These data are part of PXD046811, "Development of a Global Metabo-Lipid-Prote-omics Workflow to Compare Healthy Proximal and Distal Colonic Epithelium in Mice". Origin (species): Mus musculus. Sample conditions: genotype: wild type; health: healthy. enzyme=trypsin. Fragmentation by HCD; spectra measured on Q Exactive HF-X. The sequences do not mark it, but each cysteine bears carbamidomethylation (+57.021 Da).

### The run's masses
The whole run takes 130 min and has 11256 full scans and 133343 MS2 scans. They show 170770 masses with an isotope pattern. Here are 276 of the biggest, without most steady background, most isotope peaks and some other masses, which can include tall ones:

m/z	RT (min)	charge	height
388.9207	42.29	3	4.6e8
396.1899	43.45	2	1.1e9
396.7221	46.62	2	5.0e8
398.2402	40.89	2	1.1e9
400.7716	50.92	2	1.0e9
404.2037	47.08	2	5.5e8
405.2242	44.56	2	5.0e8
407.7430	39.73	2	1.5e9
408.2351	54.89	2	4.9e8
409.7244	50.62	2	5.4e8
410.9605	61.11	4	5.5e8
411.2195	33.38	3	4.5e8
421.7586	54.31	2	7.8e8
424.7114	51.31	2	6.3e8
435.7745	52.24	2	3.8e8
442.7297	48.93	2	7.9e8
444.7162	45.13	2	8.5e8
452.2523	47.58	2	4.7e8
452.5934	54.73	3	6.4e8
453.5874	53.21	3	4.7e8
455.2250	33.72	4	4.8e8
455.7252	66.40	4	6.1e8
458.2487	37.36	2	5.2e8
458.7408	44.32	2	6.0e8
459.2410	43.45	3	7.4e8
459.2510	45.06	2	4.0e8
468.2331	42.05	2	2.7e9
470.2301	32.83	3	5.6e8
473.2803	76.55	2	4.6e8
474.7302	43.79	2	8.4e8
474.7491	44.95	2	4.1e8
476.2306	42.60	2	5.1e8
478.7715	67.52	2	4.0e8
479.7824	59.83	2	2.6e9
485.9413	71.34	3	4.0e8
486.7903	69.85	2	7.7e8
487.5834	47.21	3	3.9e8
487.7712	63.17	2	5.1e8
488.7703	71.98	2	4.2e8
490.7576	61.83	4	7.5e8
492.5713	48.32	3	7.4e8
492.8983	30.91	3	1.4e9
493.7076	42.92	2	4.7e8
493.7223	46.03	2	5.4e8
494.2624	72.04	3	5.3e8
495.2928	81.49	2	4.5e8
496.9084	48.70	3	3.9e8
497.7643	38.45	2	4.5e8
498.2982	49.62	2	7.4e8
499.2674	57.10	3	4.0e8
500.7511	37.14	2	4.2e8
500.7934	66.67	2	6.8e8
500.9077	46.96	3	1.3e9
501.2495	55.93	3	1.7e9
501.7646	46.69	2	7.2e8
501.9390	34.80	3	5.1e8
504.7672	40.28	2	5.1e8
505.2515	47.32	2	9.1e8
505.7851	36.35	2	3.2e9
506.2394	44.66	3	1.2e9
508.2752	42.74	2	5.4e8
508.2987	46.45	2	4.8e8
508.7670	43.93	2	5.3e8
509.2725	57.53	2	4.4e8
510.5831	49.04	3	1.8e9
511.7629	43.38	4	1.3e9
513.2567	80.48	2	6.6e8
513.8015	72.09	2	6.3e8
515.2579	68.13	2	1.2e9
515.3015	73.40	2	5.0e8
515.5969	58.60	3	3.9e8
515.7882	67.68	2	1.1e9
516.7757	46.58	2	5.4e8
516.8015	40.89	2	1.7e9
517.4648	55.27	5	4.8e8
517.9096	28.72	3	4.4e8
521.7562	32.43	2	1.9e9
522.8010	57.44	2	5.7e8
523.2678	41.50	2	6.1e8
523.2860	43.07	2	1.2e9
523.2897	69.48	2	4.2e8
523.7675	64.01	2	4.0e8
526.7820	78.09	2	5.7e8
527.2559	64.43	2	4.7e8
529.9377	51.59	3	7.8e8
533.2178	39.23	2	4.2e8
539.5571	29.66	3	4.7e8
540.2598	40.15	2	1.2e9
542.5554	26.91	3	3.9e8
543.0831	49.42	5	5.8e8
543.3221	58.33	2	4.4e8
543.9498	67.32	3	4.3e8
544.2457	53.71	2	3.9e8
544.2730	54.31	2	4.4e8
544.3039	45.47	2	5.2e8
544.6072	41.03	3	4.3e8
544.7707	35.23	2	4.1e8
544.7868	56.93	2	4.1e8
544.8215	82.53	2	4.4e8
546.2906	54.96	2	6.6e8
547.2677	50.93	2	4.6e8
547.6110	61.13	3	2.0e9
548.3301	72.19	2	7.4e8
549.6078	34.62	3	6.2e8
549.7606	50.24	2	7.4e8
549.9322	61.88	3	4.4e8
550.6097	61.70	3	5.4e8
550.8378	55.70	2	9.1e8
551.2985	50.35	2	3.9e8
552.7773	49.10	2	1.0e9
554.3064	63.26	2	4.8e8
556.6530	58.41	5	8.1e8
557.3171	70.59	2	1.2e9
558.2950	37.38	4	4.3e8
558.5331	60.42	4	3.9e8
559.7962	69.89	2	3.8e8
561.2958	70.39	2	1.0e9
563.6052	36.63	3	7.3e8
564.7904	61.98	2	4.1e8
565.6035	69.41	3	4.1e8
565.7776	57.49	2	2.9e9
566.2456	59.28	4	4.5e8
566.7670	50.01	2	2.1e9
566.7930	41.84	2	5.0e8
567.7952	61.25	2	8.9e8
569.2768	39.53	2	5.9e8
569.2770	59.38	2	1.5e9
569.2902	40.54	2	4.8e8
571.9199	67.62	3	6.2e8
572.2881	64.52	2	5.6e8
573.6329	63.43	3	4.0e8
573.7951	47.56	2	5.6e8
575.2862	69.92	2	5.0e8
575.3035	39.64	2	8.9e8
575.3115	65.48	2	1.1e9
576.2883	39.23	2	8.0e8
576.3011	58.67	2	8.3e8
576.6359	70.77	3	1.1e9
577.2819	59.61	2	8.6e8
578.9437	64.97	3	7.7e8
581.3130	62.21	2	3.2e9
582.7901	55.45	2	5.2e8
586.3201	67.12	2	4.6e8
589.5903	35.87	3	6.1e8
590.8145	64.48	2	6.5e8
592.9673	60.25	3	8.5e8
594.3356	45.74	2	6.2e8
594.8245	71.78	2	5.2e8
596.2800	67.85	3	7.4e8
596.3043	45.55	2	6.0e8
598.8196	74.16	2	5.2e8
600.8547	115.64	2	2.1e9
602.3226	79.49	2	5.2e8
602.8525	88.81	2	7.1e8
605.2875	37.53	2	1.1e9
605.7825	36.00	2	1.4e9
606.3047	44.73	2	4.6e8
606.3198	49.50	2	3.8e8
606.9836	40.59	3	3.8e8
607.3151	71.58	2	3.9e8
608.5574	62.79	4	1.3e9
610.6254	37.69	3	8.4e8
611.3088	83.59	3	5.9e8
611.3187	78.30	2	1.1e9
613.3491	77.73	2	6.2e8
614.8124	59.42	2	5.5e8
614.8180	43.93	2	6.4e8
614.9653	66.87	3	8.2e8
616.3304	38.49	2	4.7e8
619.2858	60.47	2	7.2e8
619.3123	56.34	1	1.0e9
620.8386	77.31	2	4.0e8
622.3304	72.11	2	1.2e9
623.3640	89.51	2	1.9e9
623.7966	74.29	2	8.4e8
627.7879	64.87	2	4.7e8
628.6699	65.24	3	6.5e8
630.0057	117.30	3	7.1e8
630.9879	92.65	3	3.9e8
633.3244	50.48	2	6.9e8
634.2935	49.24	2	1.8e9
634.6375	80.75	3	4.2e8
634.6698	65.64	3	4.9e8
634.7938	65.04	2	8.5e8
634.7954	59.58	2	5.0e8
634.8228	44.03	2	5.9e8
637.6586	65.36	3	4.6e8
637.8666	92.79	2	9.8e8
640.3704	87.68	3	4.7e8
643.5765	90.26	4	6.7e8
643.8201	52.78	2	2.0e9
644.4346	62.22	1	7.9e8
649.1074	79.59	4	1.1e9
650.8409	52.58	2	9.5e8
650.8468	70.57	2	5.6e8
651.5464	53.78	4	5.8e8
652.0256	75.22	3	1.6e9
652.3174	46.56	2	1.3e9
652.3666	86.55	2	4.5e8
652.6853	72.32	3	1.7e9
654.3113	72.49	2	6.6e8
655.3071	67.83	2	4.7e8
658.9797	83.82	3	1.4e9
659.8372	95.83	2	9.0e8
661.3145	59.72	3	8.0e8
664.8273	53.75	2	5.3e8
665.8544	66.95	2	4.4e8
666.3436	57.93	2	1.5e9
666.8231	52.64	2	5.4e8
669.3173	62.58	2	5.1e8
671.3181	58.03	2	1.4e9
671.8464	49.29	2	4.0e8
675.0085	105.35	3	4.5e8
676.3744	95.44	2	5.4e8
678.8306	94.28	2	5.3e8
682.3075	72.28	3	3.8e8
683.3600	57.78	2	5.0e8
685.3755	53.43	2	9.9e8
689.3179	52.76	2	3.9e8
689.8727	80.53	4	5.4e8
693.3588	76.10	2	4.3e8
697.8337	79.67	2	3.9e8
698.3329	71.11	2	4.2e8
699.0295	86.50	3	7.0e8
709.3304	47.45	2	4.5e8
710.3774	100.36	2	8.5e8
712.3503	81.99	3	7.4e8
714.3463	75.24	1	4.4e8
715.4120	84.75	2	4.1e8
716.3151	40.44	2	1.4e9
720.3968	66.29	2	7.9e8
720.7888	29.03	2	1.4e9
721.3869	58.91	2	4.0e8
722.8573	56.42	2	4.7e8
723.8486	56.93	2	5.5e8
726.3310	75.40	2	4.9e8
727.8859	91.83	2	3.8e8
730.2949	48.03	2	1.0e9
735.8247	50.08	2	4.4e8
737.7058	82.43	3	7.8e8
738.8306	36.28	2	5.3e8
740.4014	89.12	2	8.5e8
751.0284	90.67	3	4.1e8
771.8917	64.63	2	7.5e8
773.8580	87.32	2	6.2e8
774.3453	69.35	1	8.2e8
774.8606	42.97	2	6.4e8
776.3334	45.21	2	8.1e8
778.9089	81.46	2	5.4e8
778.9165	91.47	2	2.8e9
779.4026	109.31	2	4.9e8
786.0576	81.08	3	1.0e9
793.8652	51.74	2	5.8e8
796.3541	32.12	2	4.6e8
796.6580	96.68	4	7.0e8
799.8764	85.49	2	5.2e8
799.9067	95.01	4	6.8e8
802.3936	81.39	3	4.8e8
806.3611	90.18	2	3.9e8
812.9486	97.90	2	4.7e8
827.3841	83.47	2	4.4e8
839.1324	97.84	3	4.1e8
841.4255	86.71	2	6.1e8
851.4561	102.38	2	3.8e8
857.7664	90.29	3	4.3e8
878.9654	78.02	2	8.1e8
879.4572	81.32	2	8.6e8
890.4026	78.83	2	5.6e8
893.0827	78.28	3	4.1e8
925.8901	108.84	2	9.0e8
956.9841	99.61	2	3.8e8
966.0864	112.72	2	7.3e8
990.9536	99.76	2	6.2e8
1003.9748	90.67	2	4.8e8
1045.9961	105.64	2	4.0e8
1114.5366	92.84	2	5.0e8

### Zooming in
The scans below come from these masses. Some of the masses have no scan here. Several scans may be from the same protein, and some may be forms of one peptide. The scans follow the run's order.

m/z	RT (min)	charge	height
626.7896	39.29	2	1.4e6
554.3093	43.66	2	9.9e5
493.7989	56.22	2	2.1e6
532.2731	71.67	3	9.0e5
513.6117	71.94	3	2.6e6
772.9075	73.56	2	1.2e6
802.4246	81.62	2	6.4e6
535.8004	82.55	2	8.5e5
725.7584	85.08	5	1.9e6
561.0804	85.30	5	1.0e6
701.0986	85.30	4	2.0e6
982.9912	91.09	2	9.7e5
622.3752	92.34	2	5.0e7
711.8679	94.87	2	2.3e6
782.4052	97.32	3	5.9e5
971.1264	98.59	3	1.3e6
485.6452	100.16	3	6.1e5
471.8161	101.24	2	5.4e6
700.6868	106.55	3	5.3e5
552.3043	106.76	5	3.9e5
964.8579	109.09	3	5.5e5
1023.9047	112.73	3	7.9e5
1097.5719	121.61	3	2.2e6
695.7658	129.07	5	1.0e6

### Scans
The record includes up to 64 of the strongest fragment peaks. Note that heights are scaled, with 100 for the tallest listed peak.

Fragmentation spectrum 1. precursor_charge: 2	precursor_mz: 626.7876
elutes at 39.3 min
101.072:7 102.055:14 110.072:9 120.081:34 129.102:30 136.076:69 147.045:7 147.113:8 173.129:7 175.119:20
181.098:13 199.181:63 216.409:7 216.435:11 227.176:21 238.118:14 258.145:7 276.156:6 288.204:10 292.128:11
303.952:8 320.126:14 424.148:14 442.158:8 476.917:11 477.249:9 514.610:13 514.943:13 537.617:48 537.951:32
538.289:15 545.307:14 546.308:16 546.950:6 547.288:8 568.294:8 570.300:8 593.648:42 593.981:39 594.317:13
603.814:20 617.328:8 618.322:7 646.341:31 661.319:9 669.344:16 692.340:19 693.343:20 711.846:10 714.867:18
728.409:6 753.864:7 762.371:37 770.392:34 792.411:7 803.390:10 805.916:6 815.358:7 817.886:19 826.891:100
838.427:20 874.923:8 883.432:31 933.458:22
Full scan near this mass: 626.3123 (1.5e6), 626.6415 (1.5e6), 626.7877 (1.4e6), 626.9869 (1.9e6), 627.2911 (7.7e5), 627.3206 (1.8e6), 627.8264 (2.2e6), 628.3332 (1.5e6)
Candidate peptides: {"N[Deamidated]GFYTTNAHAR": 0.70, "none of these": 0.30}
Source protein: N-acetylgalactosamine-6-sulfatase (Galns, Q571E4), if the peptide is right
Fragment assignments: imm(Y) 136.08; imm(F) 120.08; y7+ 770.39; y8+ 933.46; y1+ 175.12; y6+ 669.34; b3+ 320.13; a3+ 292.13; imm(H) 110.07; y5+ 568.29

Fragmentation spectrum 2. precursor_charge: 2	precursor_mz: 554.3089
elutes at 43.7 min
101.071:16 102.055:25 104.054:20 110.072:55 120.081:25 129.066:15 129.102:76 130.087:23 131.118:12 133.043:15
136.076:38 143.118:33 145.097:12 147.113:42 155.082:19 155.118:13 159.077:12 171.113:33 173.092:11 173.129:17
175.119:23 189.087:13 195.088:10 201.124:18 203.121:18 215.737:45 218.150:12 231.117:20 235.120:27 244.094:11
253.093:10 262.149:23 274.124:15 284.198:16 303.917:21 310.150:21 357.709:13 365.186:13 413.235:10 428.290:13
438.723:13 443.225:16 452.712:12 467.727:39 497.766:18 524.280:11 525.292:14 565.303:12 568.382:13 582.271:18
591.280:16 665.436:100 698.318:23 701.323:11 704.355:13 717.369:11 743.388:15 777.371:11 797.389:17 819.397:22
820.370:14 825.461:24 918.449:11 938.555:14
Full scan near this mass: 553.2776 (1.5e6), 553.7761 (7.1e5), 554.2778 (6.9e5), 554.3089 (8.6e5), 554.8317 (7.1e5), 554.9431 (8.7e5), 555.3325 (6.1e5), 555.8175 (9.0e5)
Candidate peptides: {"LSDKVVTSMK": 0.90}
Source protein: Nucleoprotein TPR (Tpr, F6ZDS4)
Fragment assignments: y1-H2O+ 129.10; y1+ 147.11; y1-NH3+ 130.09; imm(M) 104.05; b2+ 201.12; y9++ 497.77; a2+ 173.13; y3+ 365.19; y5+ 565.30
Likely also present: AVLCPPPVKK, charge 2, m/z 554.83; its peaks: b2+ 171.11; b3+ 284.20; y5+ 568.38; y6+ 665.44; y8+ 938.56

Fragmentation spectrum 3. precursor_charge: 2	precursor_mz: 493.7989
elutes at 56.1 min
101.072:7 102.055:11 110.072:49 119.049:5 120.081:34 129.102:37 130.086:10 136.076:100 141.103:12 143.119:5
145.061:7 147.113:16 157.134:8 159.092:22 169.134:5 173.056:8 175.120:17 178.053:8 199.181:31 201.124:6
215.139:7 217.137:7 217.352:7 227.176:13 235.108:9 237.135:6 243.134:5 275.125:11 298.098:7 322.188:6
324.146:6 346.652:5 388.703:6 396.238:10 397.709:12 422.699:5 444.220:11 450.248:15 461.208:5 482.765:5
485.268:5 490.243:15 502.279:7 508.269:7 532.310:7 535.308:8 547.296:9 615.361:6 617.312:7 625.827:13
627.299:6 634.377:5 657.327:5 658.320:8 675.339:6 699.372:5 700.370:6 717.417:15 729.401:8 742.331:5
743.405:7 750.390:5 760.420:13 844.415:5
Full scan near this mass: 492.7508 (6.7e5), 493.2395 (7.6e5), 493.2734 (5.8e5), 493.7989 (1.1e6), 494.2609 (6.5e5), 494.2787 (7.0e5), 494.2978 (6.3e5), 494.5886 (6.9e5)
Candidate peptides: none found

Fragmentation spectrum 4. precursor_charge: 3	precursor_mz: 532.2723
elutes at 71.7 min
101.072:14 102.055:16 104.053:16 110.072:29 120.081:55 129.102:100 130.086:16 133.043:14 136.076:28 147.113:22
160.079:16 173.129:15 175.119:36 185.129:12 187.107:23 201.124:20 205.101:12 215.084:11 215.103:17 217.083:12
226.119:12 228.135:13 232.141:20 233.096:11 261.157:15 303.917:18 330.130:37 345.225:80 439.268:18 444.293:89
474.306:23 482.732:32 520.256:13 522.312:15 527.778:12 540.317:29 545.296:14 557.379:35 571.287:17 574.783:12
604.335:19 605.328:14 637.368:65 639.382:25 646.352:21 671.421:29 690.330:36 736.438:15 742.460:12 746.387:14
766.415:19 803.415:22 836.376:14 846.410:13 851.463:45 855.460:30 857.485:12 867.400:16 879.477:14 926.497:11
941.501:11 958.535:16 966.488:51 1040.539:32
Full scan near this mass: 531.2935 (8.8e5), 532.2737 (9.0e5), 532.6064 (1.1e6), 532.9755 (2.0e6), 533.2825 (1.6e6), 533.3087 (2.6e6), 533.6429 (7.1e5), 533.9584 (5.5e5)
Candidate peptides: {"NRYCLELTEAGLR": 0.75, "SLRSNSFGGNWKNK": 0.10, "none of these": 0.15}
Different peptides fit this precursor.
Source protein: GSK3B-interacting protein (Gskip, Q8BGR8), if the peptide is right
Fragment assignments under the best match: y3+ 345.23; y1+ 175.12; imm(Y) 136.08; y6+ 646.35; imm(E) 102.06; imm(C(cam)) 133.04; b6+ 836.38
Likely also present: KGGPVTVTDANLVLGR, charge 3, m/z 532.97; its peaks: y2+ 232.14; b5+ 439.27; y4+ 444.29; b6+ 540.32; y5+ 557.38; b7+ 639.38; y6+ 671.42; y7+ 742.46; b9+ 855.46; y8+ 857.49; b10+ 926.50; y9+ 958.54; b11+ 1040.54

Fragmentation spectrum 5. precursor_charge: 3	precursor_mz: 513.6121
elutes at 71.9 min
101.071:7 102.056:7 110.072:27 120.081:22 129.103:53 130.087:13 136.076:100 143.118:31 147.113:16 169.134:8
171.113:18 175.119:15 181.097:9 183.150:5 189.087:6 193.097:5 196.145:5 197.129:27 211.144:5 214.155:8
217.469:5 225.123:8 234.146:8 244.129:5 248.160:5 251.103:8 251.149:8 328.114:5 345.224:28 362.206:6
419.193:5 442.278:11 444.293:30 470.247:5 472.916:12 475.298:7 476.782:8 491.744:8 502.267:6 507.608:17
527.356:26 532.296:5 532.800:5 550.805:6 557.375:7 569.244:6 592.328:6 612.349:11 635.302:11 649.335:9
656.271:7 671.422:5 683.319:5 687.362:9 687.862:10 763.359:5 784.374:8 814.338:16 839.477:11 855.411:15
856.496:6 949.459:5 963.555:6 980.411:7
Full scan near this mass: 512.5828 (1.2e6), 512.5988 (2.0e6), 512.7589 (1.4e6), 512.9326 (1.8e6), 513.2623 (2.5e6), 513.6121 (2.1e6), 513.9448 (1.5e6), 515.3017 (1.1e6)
Candidate peptides: {"QLDTEINLHLNTK": 0.99}
Source protein: Nucleoprotein TPR (Tpr, F6ZDS4)
Fragment assignments: y1-H2O+ 129.10; imm(H) 110.07; prec-H2O+++ 507.61; y1+ 147.11; y1-NH3+ 130.09; y5+ 612.35; y7+ 839.48; b12-H2O++ 687.86; y11++ 649.34; y8++ 476.78; a2+ 214.16; b2-NH3+ 225.12; a1+ 101.07; imm(E) 102.06; y3+ 362.21; y9-NH3++ 532.80; b6-NH3+ 683.32; y9-H2O++ 532.30; y2+ 248.16
Likely also present: YCLHQYNIVGLR, charge 3, m/z 512.60; its peaks: y1+ 175.12; y3+ 345.22; y4+ 444.29; y5+ 557.38; y6+ 671.42

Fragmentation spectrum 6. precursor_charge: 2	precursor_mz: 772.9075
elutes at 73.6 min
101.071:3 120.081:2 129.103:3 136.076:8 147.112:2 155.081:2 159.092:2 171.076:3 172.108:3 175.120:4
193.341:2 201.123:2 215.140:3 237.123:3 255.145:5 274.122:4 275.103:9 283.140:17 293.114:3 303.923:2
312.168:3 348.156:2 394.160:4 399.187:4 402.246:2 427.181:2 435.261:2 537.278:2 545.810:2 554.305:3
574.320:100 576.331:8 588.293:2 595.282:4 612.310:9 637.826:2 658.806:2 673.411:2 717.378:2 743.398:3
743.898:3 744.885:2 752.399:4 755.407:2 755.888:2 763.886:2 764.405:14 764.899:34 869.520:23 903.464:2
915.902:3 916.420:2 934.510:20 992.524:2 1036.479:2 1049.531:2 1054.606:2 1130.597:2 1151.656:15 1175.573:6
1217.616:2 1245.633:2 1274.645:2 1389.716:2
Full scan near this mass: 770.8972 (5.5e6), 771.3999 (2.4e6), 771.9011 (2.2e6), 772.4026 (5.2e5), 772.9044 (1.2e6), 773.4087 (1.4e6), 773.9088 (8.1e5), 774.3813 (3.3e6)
Candidate peptides: {"[Acetyl]-SYTPGQPVTAVVQR": 0.99}
Source protein: Tax1-binding protein 3 (Tax1bp3, Q9DBG9)
Fragment assignments: y8+ 869.52; internal PGQ 283.14; y11+ 1151.66; prec-NH3++ 764.41; b2-H2O+ 275.10; imm(Y) 136.08; y11++ 576.33; y1+ 175.12; b3+ 394.16; b2+ 293.11; imm(Q) 101.07; y3+ 402.25; y10+ 1054.61; y8++ 435.26

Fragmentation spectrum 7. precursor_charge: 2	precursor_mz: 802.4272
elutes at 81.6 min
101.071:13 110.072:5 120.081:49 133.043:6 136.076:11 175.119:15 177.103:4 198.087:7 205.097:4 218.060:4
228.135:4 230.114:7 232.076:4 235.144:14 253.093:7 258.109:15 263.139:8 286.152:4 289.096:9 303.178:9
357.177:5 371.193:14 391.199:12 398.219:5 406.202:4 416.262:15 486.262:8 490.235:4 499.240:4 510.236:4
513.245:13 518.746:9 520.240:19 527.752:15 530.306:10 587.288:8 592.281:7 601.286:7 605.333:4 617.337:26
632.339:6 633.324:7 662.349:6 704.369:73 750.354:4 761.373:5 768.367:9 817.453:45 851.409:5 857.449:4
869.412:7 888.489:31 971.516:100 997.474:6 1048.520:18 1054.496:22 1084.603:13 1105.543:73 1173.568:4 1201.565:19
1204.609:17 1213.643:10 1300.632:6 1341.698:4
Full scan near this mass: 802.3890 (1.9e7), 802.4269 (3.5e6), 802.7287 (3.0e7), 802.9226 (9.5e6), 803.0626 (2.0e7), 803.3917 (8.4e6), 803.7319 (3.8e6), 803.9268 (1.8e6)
Candidate peptides: {"YVQELPLETDGALR": 0.90}
Source protein: von Willebrand factor A domain-containing protein 5A (Vwa5a, Q99KC8)
Fragment assignments: y9+ 971.52; b4+ 520.24; y4+ 416.26; y1+ 175.12; a2+ 235.14; internal QEL 371.19; y10+ 1084.60; imm(Q) 101.07; b3+ 391.20; imm(Y) 136.08; y11+ 1213.64; y9++ 486.26; b2+ 263.14; b5+ 633.32; y12-H2O++ 662.35; y6+ 632.34; y7+ 761.37; internal VQE 357.18; a5+ 605.33; y12+ 1341.70
Likely also present: FLHDPSATQGFVGCALSSNIQR, charge 3, m/z 802.39; its peaks: y2+ 303.18; b3+ 398.22; b4+ 513.25; y4+ 530.31; y5+ 617.34; y6+ 704.37; b7+ 768.37; y7+ 817.45; b8+ 869.41; y8+ 888.49; b9+ 997.47; y9+ 1048.52; b10+ 1054.50; y10+ 1105.54; b11+ 1201.57; y11+ 1204.61; b12+ 1300.63

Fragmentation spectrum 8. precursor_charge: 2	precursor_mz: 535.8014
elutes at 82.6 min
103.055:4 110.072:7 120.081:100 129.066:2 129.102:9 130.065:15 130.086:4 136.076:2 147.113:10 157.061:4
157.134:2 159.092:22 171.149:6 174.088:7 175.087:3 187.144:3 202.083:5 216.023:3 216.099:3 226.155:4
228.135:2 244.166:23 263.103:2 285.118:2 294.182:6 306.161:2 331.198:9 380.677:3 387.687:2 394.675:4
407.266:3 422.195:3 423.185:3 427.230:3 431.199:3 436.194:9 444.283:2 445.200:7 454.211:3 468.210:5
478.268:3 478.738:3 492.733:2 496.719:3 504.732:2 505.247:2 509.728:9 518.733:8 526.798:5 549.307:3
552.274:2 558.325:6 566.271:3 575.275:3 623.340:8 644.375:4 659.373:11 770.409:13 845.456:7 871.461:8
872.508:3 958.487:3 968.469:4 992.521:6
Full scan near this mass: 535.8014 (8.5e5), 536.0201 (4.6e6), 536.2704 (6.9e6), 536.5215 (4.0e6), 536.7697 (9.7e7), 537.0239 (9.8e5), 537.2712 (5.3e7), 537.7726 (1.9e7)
Candidate peptides: {"QNALDQLLR": 0.40, "VSLTLFDFK as its M+1 isotope": 0.05, "none of these": 0.55}
Different peptides fit this precursor.
Source protein: E3 ubiquitin-protein ligase RNF31 (Rnf31, Q924T7), if the peptide is right
Fragment assignments under the best match: prec-H2O++ 526.80; y5+ 644.38; b4+ 427.23
Likely also present: NSTFSELFK, charge 2, m/z 536.77; its peaks: y1+ 147.11; b2+ 202.08; y2+ 294.18; y3+ 407.27; y5+ 623.34; y6+ 770.41; y7+ 871.46; y8+ 958.49

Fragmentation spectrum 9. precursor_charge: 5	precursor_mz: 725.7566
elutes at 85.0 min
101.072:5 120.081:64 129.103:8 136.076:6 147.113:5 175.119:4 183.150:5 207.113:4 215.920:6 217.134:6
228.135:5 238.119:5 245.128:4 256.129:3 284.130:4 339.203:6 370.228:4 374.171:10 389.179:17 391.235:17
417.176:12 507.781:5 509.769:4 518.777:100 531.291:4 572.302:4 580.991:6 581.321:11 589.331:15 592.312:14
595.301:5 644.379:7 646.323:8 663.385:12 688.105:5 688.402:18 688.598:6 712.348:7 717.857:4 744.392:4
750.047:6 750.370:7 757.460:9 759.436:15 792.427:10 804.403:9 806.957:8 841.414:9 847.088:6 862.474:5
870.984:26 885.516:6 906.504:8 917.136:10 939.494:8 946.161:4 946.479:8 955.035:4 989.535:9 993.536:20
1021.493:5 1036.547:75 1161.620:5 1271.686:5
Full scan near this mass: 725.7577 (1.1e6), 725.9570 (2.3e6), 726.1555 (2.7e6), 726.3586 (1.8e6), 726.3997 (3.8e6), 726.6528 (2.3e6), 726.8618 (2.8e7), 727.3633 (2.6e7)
Candidate peptides: {"VQSNCSLSPIQYLTDDKTSAQVSLTEGHKFDR": 0.90}
Source protein: von Willebrand factor A domain-containing protein 5A (Vwa5a, Q99KC8)
Fragment assignments: imm(F) 120.08; y24+++ 917.14; y21+++ 804.40; y19+++ 712.35; y20+++ 750.05; y22+++ 847.09; imm(Y) 136.08; y10++ 595.30; imm(Q) 101.07; b2+ 228.14; y13++ 744.39; y1+ 175.12

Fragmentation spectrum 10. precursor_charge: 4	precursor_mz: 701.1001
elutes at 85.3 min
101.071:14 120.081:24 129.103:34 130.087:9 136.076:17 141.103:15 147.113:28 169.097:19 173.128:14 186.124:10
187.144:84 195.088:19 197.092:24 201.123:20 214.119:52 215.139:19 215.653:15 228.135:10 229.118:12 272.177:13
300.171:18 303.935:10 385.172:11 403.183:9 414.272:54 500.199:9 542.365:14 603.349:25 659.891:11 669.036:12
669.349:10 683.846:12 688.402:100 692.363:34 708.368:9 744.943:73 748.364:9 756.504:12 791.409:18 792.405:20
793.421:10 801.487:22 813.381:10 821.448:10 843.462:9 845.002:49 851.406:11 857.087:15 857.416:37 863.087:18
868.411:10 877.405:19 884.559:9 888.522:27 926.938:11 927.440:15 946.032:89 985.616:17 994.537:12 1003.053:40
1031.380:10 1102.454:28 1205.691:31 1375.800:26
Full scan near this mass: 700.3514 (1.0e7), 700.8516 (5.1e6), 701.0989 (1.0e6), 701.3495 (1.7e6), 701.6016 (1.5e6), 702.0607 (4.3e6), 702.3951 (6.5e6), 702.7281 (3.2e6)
Candidate peptides: {"TIQDHLLQVEESKDQMEKEMLEK": 0.90}
Source protein: Nucleoprotein TPR (Tpr, F6ZDS4)
Fragment assignments: a2+ 187.14; y1-H2O+ 129.10; y1+ 147.11; b2+ 215.14; y14++ 877.41; y21+++ 863.09; y15++ iso1 927.44; imm(Q) 101.07; y15++ 926.94; b7+ 821.45; y12++ 748.36; y1-NH3+ 130.09; b6+ 708.37

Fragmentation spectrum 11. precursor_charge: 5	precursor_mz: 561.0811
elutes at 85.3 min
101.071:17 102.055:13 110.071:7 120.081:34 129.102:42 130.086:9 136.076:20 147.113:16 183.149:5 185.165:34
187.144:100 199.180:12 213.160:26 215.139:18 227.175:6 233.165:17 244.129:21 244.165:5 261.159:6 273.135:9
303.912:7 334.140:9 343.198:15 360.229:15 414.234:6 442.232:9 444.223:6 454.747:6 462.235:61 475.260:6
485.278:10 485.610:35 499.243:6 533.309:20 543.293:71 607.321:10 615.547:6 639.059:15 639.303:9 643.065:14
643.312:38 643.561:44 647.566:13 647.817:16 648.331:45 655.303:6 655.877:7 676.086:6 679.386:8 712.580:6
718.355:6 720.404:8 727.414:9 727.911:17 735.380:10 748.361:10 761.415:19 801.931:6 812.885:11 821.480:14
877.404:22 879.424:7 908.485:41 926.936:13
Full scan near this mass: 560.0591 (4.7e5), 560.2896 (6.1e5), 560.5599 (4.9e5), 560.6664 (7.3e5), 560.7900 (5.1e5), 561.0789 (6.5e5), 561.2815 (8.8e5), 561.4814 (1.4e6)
The same neutral mass as scan 10, in a different charge state and at about the same time. Recurring here: scan 10's b2+, y1+, y12++, y14++ and y15++.
Candidate peptides: {"TIQDHLLQVEESKDQMEKEMLEK": 0.90}
Source protein: Nucleoprotein TPR (Tpr, F6ZDS4)
Fragment assignments: a2+ 187.14; y1-H2O+ 129.10; y14++ 877.40; b2+ 215.14; imm(Q) 101.07; y1+ 147.11; b3+ 343.20; y15++ 926.94; imm(E) 102.06; y13++ 812.89; y12++ 748.36; y1-NH3+ 130.09; imm(H) 110.07; b8++ 475.26; b18+++ 718.36; y12+++ 499.24

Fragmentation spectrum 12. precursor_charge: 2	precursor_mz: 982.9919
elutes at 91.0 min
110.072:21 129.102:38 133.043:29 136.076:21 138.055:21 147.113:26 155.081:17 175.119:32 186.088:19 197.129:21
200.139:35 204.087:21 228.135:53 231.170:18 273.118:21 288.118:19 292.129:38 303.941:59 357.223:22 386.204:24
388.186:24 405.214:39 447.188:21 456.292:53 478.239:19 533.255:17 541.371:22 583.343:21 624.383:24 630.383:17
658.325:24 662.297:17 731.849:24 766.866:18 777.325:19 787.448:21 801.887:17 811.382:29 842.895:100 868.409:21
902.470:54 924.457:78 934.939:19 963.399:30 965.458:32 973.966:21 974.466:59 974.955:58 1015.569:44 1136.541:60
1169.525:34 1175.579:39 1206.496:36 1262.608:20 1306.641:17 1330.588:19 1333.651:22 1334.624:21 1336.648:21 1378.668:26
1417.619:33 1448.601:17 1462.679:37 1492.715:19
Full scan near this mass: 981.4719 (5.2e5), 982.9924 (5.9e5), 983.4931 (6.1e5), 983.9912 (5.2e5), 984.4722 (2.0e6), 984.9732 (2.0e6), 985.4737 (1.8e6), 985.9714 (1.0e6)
Candidate peptides: {"SLRVPAYDLCSAESANLV": 0.99}
Source protein: von Willebrand factor A domain-containing protein 5A (Vwa5a, Q99KC8)
Fragment assignments: b17++ 924.46; prec-NH3++ 974.47; b8+ 902.47; b4+ 456.29; b9+ 1015.57; b10+ 1175.58; b13+ 1462.68; imm(C(cam)) 133.04; b6+ 624.38; b12-H2O++ 658.33; b13++ 731.85; internal SANL 386.20; b12+ 1333.65; b3+ 357.22; imm(Y) 136.08; internal SAN 273.12; b7+ 787.45; internal PAYD 447.19; b11+ 1262.61; internal SAE 288.12; b14-NH3++ 766.87; y2+ 231.17; b15-H2O++ 801.89

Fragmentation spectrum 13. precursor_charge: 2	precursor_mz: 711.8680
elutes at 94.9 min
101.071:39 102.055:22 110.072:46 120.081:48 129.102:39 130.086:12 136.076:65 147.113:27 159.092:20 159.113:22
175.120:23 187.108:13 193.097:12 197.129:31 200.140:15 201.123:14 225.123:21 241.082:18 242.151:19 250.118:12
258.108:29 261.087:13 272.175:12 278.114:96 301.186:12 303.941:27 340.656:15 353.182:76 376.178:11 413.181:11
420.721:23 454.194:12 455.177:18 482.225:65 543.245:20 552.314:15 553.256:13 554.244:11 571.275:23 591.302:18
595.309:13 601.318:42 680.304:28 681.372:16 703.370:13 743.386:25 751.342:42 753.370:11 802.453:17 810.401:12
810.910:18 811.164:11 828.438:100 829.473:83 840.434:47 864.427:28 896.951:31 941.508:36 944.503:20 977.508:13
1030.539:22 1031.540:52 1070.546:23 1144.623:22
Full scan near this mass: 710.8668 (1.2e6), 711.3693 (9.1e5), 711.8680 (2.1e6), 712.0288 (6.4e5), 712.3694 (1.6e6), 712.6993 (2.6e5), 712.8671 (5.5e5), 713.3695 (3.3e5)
Candidate peptides: {"[Gln->pyro-Glu]-QLQEIFENYKK": 0.99}
Source protein: Nucleoprotein TPR (Tpr, F6ZDS4)
Fragment assignments: b3+ 353.18; b4+ 482.23; imm(Y) 136.08; imm(F) 120.08; y1-H2O+ 129.10; imm(Q) 101.07; y7+ 941.51; a2+ 197.13; y1+ 147.11; y8+ 1070.55; imm(E) 102.06; b2+ 225.12; y4+ 552.31; b5+ 595.31; y1-NH3+ 130.09

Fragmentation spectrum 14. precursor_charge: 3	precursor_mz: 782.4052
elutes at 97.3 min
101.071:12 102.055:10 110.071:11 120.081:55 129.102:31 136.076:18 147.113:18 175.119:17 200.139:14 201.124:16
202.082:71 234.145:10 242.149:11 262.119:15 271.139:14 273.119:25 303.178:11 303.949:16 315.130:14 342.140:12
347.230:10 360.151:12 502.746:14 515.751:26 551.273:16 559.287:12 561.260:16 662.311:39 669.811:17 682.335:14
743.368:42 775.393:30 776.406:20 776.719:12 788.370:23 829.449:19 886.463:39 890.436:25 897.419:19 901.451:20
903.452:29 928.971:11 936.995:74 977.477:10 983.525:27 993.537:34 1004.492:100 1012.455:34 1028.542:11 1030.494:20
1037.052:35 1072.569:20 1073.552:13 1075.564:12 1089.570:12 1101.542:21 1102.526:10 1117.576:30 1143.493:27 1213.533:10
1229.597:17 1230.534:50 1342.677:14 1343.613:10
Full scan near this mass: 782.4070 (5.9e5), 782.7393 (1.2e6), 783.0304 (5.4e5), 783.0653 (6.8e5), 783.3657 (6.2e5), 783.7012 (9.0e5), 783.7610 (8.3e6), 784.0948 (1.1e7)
Candidate peptides: {"SNASLTNNQNLIQSLREDLSK": 0.99}
Source protein: Nucleoprotein TPR (Tpr, F6ZDS4)
Fragment assignments: y16++ 937.00; b2+ 202.08; y15++ 886.46; y18++ 1037.05; y17++ 993.54; y1-H2O+ 129.10; b3+ 273.12; y19++ 1072.57; prec-H2O+++ 776.41; y14++ 829.45; y1+ 147.11; imm(Q) 101.07; b4-H2O+ 342.14; b4+ 360.15; y9+ 1075.56; y18-NH3++ 1028.54; y2+ 234.15; y3+ 347.23; imm(E) 102.06
Likely also present: SVREDGVFNISMDNTCSLFR, charge 3, m/z 783.03; its peaks: y1+ 175.12; y5+ 682.34; b7+ 743.37; b8+ 890.44; y7+ 897.42; y8+ 1012.46; y9+ 1143.49; y11+ 1343.61

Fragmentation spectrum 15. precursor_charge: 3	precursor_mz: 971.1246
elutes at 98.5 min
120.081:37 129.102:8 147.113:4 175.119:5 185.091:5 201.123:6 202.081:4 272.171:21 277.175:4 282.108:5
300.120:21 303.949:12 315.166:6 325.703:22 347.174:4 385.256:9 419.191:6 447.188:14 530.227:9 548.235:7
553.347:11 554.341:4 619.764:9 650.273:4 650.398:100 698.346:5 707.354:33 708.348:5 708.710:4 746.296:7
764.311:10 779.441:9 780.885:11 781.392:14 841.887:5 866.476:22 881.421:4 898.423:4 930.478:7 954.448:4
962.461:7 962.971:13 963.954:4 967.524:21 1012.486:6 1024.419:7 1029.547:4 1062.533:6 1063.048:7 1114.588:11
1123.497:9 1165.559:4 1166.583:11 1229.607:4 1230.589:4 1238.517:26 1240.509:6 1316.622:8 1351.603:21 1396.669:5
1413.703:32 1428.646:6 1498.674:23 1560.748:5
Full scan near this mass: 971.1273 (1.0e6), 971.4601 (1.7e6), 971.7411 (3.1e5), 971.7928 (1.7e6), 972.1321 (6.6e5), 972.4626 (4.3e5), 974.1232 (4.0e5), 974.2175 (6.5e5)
Candidate peptides: {"KTSFDQDSDVDIFPSDFTSEPPALPR": 0.99}
Source protein: DNA topoisomerase 2-beta (Top2b, Q64511)
Fragment assignments: y6+ 650.40; imm(F) 120.08; y13++ 707.35; y13+ 1413.70; b11+ 1238.52; b13+ 1498.67; y6++ 325.70; y8+ 866.48; y9+ 967.52; internal PSD 300.12; b12+ 1351.60; y2+ 272.17; y14++ iso1 781.39; internal FPSD 447.19; y5+ 553.35; y14++ 780.89; y10+ 1114.59; y7+ 779.44; b11++ 619.76; b10+ 1123.50; y3+ 385.26; b9+ 1024.42; internal PSDFT 548.24; internal PS 185.09; y13-H2O++ 698.35; b15++ 841.89; y13-NH3+ 1396.67; internal PSD-H2O 282.11; y1+ 175.12; y5++ 277.18; y11+ 1229.61

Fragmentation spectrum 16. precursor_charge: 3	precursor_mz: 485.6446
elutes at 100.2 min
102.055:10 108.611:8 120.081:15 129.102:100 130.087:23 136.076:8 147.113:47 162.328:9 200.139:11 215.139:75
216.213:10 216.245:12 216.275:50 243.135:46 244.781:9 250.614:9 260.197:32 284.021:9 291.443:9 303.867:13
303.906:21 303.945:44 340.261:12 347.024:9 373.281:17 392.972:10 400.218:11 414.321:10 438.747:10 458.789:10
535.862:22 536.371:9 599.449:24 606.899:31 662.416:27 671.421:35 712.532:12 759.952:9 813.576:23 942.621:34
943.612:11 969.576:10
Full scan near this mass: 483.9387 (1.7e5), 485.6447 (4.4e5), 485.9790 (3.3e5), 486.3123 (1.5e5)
Candidate peptides: {"IEAAKETLLLLLK": 0.99}
Source protein: von Willebrand factor A domain-containing protein 5A (Vwa5a, Q99KC8)
Fragment assignments: y1-H2O+ 129.10; a2+ 215.14; y1+ 147.11; b2+ 243.14; y12++ 671.42; y8+ 942.62; y2+ 260.20; y11++ 606.90; y12-H2O++ 662.42; y5+ 599.45; y1-NH3+ 130.09; y7+ 813.58; y9++ 535.86; y3+ 373.28; y6+ 712.53; internal LLL 340.26; internal AK 200.14; internal EAAK 400.22; imm(E) 102.06

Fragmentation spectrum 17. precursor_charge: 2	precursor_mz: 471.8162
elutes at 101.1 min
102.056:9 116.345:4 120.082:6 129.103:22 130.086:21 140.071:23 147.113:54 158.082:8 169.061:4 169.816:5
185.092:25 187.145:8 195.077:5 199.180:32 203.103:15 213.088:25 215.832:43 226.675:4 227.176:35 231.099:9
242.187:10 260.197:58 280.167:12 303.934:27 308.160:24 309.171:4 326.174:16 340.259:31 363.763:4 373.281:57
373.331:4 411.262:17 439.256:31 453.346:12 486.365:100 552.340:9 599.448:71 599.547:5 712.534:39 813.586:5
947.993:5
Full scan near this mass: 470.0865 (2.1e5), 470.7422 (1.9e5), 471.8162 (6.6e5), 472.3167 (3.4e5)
Compared with scan 16, the neutral mass is about 512.29 Da lighter. Shared peaks include that scan's y1+, y2+, y3+, y5+, y6+ and y7+.
Candidate peptides: {"ETLLLLLK": 0.85, "ETLILLLK": 0.15}
Leucine and isoleucine cannot be told apart here.
Source protein: von Willebrand factor A domain-containing protein 5A (Vwa5a, Q99KC8)
Fragment assignments under the best match: y4+ 486.37; y5+ 599.45; y2+ 260.20; y3+ 373.28; y1+ 147.11; y6+ 712.53; internal LL 227.18; internal LL-CO 199.18; internal LLL 340.26; b4-H2O+ 439.26; b2-H2O+ 213.09; y1-H2O+ 129.10; y1-NH3+ 130.09; b3-H2O+ 326.17; a2+ 203.10; internal LLLL 453.35; y2-H2O+ 242.19; b5-H2O+ 552.34; a1+ 102.06; b2+ 231.10; y7+ 813.59

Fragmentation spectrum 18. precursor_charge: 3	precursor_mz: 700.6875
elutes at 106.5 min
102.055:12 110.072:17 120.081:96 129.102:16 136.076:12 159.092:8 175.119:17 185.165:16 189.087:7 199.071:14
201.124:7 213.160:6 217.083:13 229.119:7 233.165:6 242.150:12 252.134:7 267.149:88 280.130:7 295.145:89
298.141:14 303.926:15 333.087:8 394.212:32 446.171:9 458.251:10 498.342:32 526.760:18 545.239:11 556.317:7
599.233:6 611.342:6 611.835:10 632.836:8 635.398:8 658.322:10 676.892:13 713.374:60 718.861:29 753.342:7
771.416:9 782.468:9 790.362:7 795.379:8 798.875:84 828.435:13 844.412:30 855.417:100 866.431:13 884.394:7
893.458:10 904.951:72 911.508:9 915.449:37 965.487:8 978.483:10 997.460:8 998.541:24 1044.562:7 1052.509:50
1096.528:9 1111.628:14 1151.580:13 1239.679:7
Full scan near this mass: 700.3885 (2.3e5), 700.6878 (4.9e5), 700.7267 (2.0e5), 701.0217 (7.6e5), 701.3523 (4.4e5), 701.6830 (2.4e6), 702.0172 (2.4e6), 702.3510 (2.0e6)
Candidate peptides: {"ESVEDGMLQLSEFHPLLR": 0.99}
Source protein: E3 ubiquitin-protein ligase RNF31 (Rnf31, Q924T7)
Fragment assignments: imm(F) 120.08; y4+ 498.34; y8+ 998.54; imm(H) 110.07; y1+ 175.12; b3-H2O+ 298.14; b2-H2O+ 199.07; y9+ 1111.63; y14++ 828.44; b2+ 217.08; y11++ 676.89; a1+ 102.06; y10-NH3++ 611.84; y6+ 782.47; y7+ 911.51; y5+ 635.40; a2+ 189.09; y9++ 556.32; y10+ 1239.68; y10-H2O++ 611.34; b6-H2O+ 599.23
Likely also present: FFVLCGDLVHAMPGTPWR, charge 3, m/z 701.68; its peaks: b2+ 295.15; b3+ 394.21; y3+ 458.25; y6+ 713.37; y7+ 844.41; y8+ 915.45; y9+ 1052.51; y10+ 1151.58

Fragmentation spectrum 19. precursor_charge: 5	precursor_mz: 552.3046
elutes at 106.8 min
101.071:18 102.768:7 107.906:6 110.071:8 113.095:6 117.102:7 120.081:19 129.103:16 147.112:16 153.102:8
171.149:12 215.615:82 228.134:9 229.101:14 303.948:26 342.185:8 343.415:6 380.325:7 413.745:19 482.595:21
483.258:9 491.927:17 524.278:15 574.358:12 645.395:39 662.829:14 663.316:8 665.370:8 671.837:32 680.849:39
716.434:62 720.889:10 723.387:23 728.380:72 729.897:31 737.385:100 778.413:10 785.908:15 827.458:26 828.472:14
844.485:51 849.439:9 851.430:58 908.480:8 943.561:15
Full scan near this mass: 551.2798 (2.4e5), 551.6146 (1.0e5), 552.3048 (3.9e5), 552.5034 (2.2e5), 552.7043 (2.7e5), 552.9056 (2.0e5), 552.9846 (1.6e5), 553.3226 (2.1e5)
Candidate peptides: {"KAVAWLHDHAGSSIPMLVQAANSLLK": 0.90}
Source protein: von Willebrand factor A domain-containing protein 5A (Vwa5a, Q99KC8)
Fragment assignments: b14++ 737.39; b14-H2O++ 728.38; y7+ 716.43; b16++ 851.43; y8+ 844.49; b13++ 680.85; y6+ 645.40; b13-H2O++ 671.84; y8-NH3+ 827.46; y8-H2O++ 413.75; imm(Q) 101.07; b14+++ 491.93; y1-H2O+ 129.10; y1+ 147.11; b15++ 785.91; b15+++ 524.28; y9+ 943.56; internal PM 229.10; y5+ 574.36; internal VQ 228.13; internal IPM 342.19; imm(H) 110.07

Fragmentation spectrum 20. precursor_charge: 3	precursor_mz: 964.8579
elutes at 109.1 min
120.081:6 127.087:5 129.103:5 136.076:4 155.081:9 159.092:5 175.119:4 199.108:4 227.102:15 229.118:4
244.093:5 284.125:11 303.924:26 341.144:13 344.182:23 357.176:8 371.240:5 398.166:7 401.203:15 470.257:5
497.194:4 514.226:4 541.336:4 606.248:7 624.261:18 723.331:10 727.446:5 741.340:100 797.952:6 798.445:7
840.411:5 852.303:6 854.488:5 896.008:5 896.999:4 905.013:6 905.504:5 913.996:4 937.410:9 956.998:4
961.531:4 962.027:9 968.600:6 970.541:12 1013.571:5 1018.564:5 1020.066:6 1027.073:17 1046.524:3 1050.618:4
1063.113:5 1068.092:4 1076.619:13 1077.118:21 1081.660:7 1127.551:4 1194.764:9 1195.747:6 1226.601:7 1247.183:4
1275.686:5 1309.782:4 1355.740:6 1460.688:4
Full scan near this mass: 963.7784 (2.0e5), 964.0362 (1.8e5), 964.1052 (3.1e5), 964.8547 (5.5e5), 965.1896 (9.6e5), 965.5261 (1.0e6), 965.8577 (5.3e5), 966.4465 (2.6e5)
Candidate peptides: {"RITKLDQILLN[Deamidated]GNNITMLVPGGEGPEV": 0.90}
Source protein: U6 snRNA-associated Sm-like protein LSm5 (Lsm5, P62322)
Fragment assignments: y8+ 741.34; y3+ 344.18; b19++ iso1 1077.12; b18++ 1027.07; internal PE 227.10; y4+ 401.20; internal PGGE 341.14; b19++ 1076.62; b17++ 970.54; internal EGP 284.13; y8-H2O+ 723.33; b17-NH3++ 962.03; b10+ 1194.76; internal PG 155.08; internal LDQ 357.18; b9+ 1081.66; internal PGGEG 398.17; b16++ 905.01; b14++ 797.95; b8+ 968.60; b3+ 371.24; b2-NH3++ 127.09; internal DQ 244.09; b15++ 854.49; y9+ 840.41; b18-NH3++ 1018.56; b16-H2O++ 896.01; b6+ 727.45; y2-H2O+ 229.12; b19-NH3++ 1068.09; b11+ 1309.78; b9++ 541.34; b17-H2O++ 961.53; internal PE-CO 199.11

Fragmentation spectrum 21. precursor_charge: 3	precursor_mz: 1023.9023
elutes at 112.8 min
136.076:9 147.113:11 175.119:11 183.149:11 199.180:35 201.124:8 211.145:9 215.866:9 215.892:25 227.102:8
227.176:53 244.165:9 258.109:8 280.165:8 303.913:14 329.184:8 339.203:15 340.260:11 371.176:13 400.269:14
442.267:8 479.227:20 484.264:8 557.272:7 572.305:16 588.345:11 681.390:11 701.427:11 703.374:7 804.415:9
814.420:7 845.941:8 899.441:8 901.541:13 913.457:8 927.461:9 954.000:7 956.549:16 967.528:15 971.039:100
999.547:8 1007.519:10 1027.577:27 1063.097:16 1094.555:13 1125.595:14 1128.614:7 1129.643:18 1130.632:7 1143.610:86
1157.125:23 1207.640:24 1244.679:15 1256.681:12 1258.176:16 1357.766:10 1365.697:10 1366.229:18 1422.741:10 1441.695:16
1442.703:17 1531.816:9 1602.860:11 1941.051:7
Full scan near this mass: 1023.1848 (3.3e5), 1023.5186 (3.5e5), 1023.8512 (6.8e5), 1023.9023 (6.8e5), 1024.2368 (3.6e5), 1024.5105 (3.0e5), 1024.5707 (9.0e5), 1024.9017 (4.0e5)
Candidate peptides: {"ILLSQTTGMAIPLQASSLDDISLLSTPKR": 0.99}
Source protein: Nucleoprotein TPR (Tpr, F6ZDS4)
Fragment assignments: y18++ 971.04; b2+ 227.18; a2+ 199.18; y19++ 1027.58; y23++ 1207.64; y22++ 1157.13; b11+ 1129.64; y24++ 1258.18; y20++ 1063.10; internal PLQ 339.20; y11+ 1244.68; y3+ 400.27; y8+ 901.54; y6+ 701.43; y5+ 588.35; internal IP-CO 183.15; y1+ 175.12; y15+ 1602.86; b3+ 340.26; y26++ 1365.70; y12+ 1357.77; y14+ 1531.82; internal IP 211.15; y8-H2O++ 442.27; internal LSQ 329.18; internal LS 201.12; y21++ 1128.61; b19+ 1941.05

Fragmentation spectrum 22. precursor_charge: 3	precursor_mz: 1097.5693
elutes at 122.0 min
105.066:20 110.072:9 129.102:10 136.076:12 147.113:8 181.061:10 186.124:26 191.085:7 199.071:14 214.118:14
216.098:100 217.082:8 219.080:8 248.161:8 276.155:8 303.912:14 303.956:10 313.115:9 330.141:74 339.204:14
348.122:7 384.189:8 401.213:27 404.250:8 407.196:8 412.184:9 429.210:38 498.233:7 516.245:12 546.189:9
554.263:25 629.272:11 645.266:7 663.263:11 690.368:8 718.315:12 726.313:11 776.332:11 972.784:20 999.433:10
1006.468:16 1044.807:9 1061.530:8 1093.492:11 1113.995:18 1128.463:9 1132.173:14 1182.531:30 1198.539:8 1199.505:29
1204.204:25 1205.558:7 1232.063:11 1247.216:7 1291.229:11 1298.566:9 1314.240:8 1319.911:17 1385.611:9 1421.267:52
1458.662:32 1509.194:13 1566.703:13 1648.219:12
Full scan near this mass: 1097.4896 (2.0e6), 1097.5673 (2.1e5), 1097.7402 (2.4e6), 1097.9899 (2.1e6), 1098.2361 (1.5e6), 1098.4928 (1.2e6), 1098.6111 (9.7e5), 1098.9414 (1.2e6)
Candidate peptides: {"EYLVSLINAHSLDPATLYEVEELETATIR as its M+1 isotope": 0.40, "none of these": 0.60}
Source protein: E3 ubiquitin-protein ligase RNF31 (Rnf31, Q924T7), if the peptide is right
Fragment assignments: y3-H2O++ 186.12; imm(Y) 136.08; imm(H) 110.07; y9+ 1061.53; y6+ 690.37

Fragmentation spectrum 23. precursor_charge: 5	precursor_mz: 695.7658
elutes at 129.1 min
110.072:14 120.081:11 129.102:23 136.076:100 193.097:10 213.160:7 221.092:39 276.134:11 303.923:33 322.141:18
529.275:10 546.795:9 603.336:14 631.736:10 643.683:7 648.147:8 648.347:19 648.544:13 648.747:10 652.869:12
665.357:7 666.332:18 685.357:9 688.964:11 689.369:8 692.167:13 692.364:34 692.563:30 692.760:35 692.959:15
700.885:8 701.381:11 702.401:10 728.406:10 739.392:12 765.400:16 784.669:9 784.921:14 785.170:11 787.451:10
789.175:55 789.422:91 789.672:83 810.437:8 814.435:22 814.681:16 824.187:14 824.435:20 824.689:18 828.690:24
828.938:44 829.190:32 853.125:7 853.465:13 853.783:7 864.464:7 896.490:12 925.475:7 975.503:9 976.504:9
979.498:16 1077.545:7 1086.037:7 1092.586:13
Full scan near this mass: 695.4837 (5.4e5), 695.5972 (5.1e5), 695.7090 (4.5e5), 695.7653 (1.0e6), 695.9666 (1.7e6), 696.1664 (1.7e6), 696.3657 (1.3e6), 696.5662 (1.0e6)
Candidate peptides: {"YGTPEELKELVDTAHSMGIVVLLDVVHSHASK": 0.99}
Source protein: 1,4-alpha-glucan-branching enzyme (Gbe1, Q9D6Y9)
Fragment assignments: imm(Y) 136.08; b2+ 221.09; prec-NH3^5 iso2 692.76; prec-NH3^5 692.36; prec-NH3^5 iso1 692.56; y1-H2O+ 129.10; y6+ 666.33; b3+ 322.14; y7+ 765.40; y9+ 979.50; prec-NH3^5 iso3 692.96; imm(H) 110.07; y11++ 603.34; prec-H2O^5 692.17; y24+++ iso1 853.47; y10+ 1092.59; y17++ 896.49; y21+++ 739.39; y12++ 652.87; y13++ 702.40; y15++ 787.45; y5+ 529.28; a2+ 193.10; y10++ 546.80; y8+ 864.46; b20++ 1086.04; y18+++ 643.68; y24+++ 853.13

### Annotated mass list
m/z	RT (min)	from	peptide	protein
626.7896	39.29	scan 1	N[Deamidated]GFYTTNAHAR (uncertain)	Galns, if the peptide is right
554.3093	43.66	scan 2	LSDKVVTSMK	Tpr
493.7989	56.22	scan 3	unassigned	-
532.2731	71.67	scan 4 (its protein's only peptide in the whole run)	NRYCLELTEAGLR (uncertain)	Gskip, if the peptide is right (rests on one peptide)
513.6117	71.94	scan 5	QLDTEINLHLNTK	Tpr
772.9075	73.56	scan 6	[Acetyl]-SYTPGQPVTAVVQR	Tax1bp3
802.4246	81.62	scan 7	YVQELPLETDGALR	Vwa5a
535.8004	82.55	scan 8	QNALDQLLR (only a guess)	Rnf31, if the peptide is right
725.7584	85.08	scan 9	VQSNCSLSPIQYLTDDKTSAQVSLTEGHKFDR	Vwa5a
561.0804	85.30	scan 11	TIQDHLLQVEESKDQMEKEMLEK	Tpr
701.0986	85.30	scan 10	TIQDHLLQVEESKDQMEKEMLEK	Tpr
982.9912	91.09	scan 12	SLRVPAYDLCSAESANLV	Vwa5a
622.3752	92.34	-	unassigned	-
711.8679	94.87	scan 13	[Gln->pyro-Glu]-QLQEIFENYKK	Tpr
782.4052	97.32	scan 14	SNASLTNNQNLIQSLREDLSK	Tpr
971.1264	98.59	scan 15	KTSFDQDSDVDIFPSDFTSEPPALPR	Top2b
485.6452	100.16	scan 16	IEAAKETLLLLLK	Vwa5a
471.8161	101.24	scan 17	ETLLLLLK	Vwa5a
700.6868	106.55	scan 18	ESVEDGMLQLSEFHPLLR	Rnf31
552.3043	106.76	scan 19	KAVAWLHDHAGSSIPMLVQAANSLLK	Vwa5a
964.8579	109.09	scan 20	RITKLDQILLN[Deamidated]GNNITMLVPGGEGPEV	Lsm5
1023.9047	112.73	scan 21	ILLSQTTGMAIPLQASSLDDISLLSTPKR	Tpr
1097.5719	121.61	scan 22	EYLVSLINAHSLDPATLYEVEELETATIR as its M+1 isotope (only a guess)	Rnf31, if the peptide is right
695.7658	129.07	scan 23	YGTPEELKELVDTAHSMGIVVLLDVVHSHASK	Gbe1

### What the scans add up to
- Scans 2, 5, 10, 11, 13, 14 and 21: 6 peptides of Nucleoprotein TPR (Tpr, F6ZDS4). These scans cover residues 397-419, 690-718, 748-758, 953-965, 1240-1249 and 1459-1479 of its 2431 residues.
- Scans 7, 9, 12, 16, 17 and 19: 6 peptides of von Willebrand factor A domain-containing protein 5A (Vwa5a, Q99KC8). These scans cover residues 129-142, 195-226, 306-318, 636-653 and 758-783 of its 793 residues.